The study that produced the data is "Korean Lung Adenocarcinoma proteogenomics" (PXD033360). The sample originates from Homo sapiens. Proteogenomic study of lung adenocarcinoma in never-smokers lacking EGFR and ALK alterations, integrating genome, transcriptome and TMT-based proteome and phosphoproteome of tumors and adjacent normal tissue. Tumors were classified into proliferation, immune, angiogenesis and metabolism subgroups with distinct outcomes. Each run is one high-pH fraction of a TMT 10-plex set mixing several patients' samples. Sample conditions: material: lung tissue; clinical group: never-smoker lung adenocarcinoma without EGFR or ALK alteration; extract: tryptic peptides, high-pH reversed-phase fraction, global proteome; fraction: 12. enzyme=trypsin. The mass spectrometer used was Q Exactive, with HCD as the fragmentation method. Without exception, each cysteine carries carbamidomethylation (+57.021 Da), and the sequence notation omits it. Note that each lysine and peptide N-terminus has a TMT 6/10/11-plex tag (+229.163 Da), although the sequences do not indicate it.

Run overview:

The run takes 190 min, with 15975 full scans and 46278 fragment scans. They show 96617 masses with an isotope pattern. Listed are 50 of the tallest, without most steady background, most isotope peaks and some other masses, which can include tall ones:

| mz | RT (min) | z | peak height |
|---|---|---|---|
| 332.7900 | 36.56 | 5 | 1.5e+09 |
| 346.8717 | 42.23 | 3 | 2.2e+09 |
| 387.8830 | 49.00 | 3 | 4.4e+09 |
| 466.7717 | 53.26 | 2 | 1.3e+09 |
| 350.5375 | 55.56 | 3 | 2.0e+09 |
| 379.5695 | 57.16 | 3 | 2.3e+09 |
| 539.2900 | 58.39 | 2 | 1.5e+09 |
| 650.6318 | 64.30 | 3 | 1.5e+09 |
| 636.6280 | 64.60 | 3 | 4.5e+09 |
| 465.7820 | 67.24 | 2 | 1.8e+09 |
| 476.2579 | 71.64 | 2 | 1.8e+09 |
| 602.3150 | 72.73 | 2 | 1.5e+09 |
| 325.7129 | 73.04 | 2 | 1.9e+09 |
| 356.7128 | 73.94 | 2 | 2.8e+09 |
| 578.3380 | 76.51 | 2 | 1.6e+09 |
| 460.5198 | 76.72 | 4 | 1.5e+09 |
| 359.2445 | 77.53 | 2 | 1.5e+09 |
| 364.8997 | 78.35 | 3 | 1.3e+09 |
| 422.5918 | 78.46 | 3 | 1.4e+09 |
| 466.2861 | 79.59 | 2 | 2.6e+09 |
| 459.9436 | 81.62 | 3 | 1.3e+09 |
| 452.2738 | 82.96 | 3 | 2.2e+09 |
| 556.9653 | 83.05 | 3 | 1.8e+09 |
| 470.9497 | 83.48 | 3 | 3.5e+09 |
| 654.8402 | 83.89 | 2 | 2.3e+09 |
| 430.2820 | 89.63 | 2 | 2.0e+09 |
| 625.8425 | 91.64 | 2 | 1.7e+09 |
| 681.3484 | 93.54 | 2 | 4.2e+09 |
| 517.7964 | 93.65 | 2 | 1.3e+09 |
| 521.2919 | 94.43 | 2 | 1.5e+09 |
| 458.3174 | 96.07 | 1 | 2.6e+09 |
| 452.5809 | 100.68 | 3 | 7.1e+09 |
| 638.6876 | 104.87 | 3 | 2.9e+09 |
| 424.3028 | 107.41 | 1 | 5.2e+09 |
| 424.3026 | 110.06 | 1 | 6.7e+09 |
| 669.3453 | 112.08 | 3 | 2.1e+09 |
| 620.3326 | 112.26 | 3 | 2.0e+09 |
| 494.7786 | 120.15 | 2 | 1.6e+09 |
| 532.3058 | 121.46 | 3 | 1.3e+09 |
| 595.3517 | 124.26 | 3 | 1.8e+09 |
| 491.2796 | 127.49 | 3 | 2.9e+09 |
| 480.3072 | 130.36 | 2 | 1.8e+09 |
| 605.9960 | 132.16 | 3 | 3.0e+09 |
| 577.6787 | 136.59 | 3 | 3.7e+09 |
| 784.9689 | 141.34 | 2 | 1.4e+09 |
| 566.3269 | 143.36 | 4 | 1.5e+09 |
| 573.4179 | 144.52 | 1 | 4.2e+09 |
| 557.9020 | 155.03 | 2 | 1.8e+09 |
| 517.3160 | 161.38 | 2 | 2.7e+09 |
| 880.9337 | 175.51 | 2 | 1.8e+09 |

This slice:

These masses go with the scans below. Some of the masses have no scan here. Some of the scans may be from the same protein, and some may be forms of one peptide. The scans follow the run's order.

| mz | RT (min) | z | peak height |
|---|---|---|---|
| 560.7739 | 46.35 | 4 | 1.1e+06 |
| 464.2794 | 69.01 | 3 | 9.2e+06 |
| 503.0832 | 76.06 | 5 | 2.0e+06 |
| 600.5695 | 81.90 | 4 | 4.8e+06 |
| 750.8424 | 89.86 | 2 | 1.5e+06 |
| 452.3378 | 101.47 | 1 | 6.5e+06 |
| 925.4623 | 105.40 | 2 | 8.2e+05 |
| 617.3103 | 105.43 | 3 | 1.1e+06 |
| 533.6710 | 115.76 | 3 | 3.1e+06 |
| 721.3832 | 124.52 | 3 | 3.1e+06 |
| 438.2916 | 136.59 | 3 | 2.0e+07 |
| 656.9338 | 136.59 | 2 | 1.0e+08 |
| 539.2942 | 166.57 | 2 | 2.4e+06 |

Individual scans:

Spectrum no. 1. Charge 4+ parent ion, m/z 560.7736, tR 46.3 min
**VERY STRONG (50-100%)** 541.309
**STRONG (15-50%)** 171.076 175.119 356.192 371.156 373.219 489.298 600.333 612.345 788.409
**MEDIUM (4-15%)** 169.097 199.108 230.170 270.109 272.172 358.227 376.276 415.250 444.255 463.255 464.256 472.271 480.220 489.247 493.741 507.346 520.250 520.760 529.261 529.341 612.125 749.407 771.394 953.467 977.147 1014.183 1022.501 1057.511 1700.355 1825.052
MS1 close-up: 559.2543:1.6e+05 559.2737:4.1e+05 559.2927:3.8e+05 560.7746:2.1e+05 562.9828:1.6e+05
Sequence: GAGGQSM[+15.9949]SEAPTGDHAPAPTR
Conf.: probable, 90%
Protein: Latent-transforming growth factor beta-binding protein 2 (LTBP2, Q14767)
Peak identities:
m/z 169.097: int. AP
m/z 175.119: y1+
m/z 199.108: int. PT
m/z 230.170: intact tag
m/z 356.192: y3-NH3+
m/z 358.227: b2+
m/z 371.156: int. PTGD
m/z 373.219: y3+
m/z 415.250: b3+
m/z 444.255: y4+
m/z 472.271: b4+
m/z 541.309: y5+
m/z 600.333: b5+
m/z 612.345: y6+
m/z 749.407: y7+
m/z 1022.501: y10+
m/z 1057.511: b10-CH4SO+

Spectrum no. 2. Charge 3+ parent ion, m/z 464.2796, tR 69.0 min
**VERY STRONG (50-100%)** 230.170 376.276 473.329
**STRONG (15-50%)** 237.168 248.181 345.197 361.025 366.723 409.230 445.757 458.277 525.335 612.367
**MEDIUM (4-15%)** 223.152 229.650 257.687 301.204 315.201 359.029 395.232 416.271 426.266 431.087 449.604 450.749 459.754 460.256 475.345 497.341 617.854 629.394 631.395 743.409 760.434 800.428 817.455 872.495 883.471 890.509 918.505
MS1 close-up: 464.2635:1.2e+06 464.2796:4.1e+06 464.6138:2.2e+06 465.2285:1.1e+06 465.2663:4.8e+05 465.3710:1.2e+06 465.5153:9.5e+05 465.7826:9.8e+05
Sequence: RGVSMGTPK
Conf.: confident, 99%
Protein: Cation-independent mannose-6-phosphate receptor (IGF2R, P11717)
Peak identities:
m/z 230.170: intact tag
m/z 237.168: y2++
m/z 315.201: b4++
m/z 376.276: y1+
m/z 409.230: b6++
m/z 426.266: b2-NH3+
m/z 450.749: b7-H2O++
m/z 458.277: parent-H2O+++
m/z 459.754: b7++
m/z 473.329: y2+
m/z 525.335: b3-NH3+
m/z 612.367: b4-NH3+
m/z 629.394: b4+
m/z 631.395: y4+
m/z 743.409: b5-NH3+
m/z 760.434: b5+
m/z 800.428: b6-NH3+
m/z 817.455: b6+
m/z 890.509: a7+
m/z 918.505: b7+

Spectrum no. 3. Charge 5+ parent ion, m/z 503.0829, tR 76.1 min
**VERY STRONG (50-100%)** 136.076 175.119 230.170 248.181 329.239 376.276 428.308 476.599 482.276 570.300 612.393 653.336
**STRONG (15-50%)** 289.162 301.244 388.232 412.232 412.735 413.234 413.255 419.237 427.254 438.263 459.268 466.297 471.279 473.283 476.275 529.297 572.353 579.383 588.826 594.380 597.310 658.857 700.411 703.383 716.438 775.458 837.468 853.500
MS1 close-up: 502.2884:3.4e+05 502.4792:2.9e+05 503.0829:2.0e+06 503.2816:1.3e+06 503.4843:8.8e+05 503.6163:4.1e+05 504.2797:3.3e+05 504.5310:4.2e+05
Sequence: VHIHHPPEASVQIHQVAQVR
Conf.: confident, 99%
Protein: Latent-transforming growth factor beta-binding protein 2 (LTBP2, Q14767)
Peak identities:
m/z 175.119: y1+
m/z 230.170: intact tag
m/z 301.244: a1+
m/z 329.239: b1+
m/z 419.237: y7++
m/z 427.254: b5++
m/z 466.297: b2+
m/z 473.283: y4+
m/z 572.353: y5+
m/z 579.383: b3+
m/z 588.826: b8++
m/z 658.857: b10-H2O++
m/z 700.411: y6+
m/z 716.438: b4+
m/z 837.468: y7+
m/z 853.500: b5+

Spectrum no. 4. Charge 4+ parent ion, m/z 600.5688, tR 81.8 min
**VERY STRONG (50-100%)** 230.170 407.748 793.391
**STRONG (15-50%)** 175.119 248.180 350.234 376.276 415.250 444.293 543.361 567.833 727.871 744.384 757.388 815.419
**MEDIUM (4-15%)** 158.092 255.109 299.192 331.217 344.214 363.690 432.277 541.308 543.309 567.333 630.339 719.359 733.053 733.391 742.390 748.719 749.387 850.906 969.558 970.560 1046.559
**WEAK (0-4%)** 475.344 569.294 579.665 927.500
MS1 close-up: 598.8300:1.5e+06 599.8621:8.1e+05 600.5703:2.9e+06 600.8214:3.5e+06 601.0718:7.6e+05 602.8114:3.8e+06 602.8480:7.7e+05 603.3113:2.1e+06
Sequence: NAQSNALQEREDDRVGLVR
Conf.: confident, 99%
Protein: Cation-independent mannose-6-phosphate receptor (IGF2R, P11717)
Peak identities:
m/z 158.092: y1-NH3+
m/z 175.119: y1+
m/z 230.170: intact tag
m/z 344.214: b1+
m/z 350.234: y6++
m/z 407.748: y7++
m/z 415.250: b2+
m/z 444.293: y4+
m/z 543.309: b3+
m/z 543.361: y5+
m/z 630.339: b4+
m/z 727.871: y12-NH3++
m/z 742.390: b18+++
m/z 744.384: b5+
m/z 793.391: b12++
m/z 815.419: b6+
m/z 850.906: b13++

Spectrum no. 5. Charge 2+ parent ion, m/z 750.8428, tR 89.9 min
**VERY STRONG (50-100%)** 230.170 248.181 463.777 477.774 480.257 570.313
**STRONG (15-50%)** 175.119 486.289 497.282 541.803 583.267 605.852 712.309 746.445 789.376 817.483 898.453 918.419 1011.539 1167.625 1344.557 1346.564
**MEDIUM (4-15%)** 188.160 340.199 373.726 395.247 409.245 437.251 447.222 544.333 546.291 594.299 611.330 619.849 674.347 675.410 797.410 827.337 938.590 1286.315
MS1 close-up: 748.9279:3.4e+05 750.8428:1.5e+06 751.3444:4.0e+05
Sequence: GCVQDEFCTR
Conf.: confident, 99%
Protein: Ly6/PLAUR domain-containing protein 3 (LYPD3, O95274)
Peak identities:
m/z 175.119: y1+
m/z 230.170: intact tag
m/z 447.222: b2+
m/z 546.291: b3+
m/z 583.267: y4+
m/z 674.347: b4+
m/z 712.309: y5+
m/z 789.376: b5+
m/z 827.337: y6+
m/z 918.419: b6+

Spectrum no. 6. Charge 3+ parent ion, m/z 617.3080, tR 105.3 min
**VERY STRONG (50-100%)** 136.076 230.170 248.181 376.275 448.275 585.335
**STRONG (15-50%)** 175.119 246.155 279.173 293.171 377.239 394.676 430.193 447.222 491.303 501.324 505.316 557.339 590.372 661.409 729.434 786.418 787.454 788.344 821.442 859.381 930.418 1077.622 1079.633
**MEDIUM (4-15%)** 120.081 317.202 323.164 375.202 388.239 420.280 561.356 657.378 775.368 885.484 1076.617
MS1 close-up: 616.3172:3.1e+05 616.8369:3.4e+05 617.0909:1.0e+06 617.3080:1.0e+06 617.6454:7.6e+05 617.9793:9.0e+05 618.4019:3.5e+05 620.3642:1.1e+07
Sequence: GCPEDAAVCAVDK
Conf.: confident, 99%
Protein: Cation-independent mannose-6-phosphate receptor (IGF2R, P11717)
Peak identities:
m/z 230.170: intact tag
m/z 246.155: y2++
m/z 376.275: y1+
m/z 447.222: b2+
m/z 491.303: y2+
m/z 590.372: y3+
m/z 661.409: y4+
m/z 788.344: b5+
m/z 821.442: y5+
m/z 859.381: b6+
m/z 930.418: b7+

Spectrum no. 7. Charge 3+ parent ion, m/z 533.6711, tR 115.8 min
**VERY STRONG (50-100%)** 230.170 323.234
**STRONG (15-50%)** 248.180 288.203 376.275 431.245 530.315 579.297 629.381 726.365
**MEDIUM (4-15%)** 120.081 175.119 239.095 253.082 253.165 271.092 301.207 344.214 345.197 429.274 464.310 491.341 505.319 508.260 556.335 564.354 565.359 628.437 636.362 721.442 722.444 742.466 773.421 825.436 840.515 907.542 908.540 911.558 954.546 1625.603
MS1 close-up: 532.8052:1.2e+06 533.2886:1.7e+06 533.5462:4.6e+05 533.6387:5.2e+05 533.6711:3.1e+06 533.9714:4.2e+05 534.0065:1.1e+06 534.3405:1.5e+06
Sequence: NSVVIPDLRK
Conf.: confident, 99%
Protein: Roundabout homolog 1 (ROBO1, Q9Y6N7)
Peak identities:
m/z 230.170: intact tag
m/z 323.234: y3++
m/z 344.214: b1+
m/z 376.275: y1+
m/z 429.274: y5++
m/z 431.245: b2+
m/z 530.315: b3+
m/z 628.437: y3-NH3+
m/z 629.381: b4+
m/z 742.466: b5+
m/z 840.515: y5-NH3+
m/z 954.546: b7+

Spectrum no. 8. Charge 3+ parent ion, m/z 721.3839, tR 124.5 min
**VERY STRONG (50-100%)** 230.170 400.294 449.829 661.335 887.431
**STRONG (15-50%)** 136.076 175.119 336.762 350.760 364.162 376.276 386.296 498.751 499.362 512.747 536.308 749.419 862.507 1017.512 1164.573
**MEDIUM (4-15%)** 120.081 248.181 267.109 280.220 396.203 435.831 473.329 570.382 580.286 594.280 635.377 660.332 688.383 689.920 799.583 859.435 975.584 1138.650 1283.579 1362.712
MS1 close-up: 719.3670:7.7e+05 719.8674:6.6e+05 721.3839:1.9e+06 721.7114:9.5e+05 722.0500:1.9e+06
Sequence: TGTGDPEHYLINVCK
Conf.: confident, 99%
Protein: Cation-independent mannose-6-phosphate receptor (IGF2R, P11717)
Peak identities:
m/z 136.076: imm(Y)
m/z 230.170: intact tag
m/z 267.109: int. EH
m/z 364.162: int. PEH
m/z 376.276: y1+
m/z 512.747: b8++
m/z 536.308: y2+
m/z 594.280: b9++
m/z 635.377: y3+
m/z 661.335: b5+
m/z 749.419: y4+
m/z 859.435: a7+
m/z 862.507: y5+
m/z 887.431: b7+
m/z 975.584: y6+
m/z 1138.650: y7+

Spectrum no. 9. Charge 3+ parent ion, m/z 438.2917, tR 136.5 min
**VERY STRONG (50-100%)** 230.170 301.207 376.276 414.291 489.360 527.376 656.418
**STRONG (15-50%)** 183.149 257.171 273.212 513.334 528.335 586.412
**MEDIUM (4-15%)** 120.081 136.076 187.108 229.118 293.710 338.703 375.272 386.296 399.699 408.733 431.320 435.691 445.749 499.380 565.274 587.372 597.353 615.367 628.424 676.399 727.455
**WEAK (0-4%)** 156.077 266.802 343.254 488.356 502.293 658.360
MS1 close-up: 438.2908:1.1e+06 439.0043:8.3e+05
Sequence: ALLEAPLK
Conf.: confident, 99%
Protein: Latent-transforming growth factor beta-binding protein 2 (LTBP2, Q14767)
Peak identities:
m/z 230.170: intact tag
m/z 273.212: a1+
m/z 293.710: y3++
m/z 301.207: b1+
m/z 376.276: y1+
m/z 386.296: a2+
m/z 414.291: b2+
m/z 489.360: y2+
m/z 499.380: a3+
m/z 527.376: b3+
m/z 586.412: y3+
m/z 628.424: a4+
m/z 656.418: b4+
m/z 727.455: b5+

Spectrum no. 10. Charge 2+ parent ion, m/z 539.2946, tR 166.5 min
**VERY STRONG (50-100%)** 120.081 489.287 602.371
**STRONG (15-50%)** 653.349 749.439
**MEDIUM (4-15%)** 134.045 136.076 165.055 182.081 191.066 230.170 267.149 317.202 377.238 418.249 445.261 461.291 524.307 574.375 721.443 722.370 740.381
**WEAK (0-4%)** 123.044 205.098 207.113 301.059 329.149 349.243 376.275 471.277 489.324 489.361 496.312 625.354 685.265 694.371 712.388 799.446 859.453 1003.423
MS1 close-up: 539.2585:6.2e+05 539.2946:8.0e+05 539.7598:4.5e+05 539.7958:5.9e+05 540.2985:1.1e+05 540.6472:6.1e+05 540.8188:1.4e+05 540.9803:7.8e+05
Sequence: STAIFFY
Conf.: confident, 99%
Protein: Cation-independent mannose-6-phosphate receptor (IGF2R, P11717)
Peak identities:
m/z 120.081: imm(F)
m/z 136.076: imm(Y)
m/z 182.081: y1+
m/z 230.170: intact tag
m/z 317.202: b1+
m/z 329.149: y2+
m/z 418.249: b2+
m/z 461.291: a3+
m/z 471.277: b3-H2O+
m/z 489.287: b3+
m/z 574.375: a4+
m/z 602.371: b4+
m/z 721.443: a5+
m/z 749.439: b5+

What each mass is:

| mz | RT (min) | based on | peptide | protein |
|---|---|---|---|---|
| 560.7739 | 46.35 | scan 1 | GAGGQSM[+15.9949]SEAPTGDHAPAPTR | LTBP2 |
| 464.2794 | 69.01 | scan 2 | RGVSMGTPK | IGF2R |
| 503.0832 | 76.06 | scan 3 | VHIHHPPEASVQIHQVAQVR | LTBP2 |
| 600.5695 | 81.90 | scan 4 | NAQSNALQEREDDRVGLVR | IGF2R |
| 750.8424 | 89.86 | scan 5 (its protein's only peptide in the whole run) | GCVQDEFCTR | LYPD3 (rests on one peptide) |
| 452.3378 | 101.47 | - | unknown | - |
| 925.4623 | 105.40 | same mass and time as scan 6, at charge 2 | GCPEDAAVCAVDK | IGF2R |
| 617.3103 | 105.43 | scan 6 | GCPEDAAVCAVDK | IGF2R |
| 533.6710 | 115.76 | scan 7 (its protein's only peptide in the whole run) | NSVVIPDLRK | ROBO1 (rests on one peptide) |
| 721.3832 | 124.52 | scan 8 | TGTGDPEHYLINVCK | IGF2R |
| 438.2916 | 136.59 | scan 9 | ALLEAPLK | LTBP2 |
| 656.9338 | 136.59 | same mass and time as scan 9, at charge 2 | ALLEAPLK | LTBP2 |
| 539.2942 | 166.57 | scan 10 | STAIFFY | IGF2R |

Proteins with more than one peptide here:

- Scans 1, 3 and 9: 3 peptides of Latent-transforming growth factor beta-binding protein 2 (LTBP2, Q14767). These scans cover residues 447-454, 476-495 and 1390-1410 of its 1821 residues.
- Scans 2, 4, 6, 8 and 10: 5 peptides of Cation-independent mannose-6-phosphate receptor (IGF2R, P11717). These scans cover residues 530-542, 1326-1332, 1395-1409, 1768-1776 and 2437-2455 of its 2491 residues.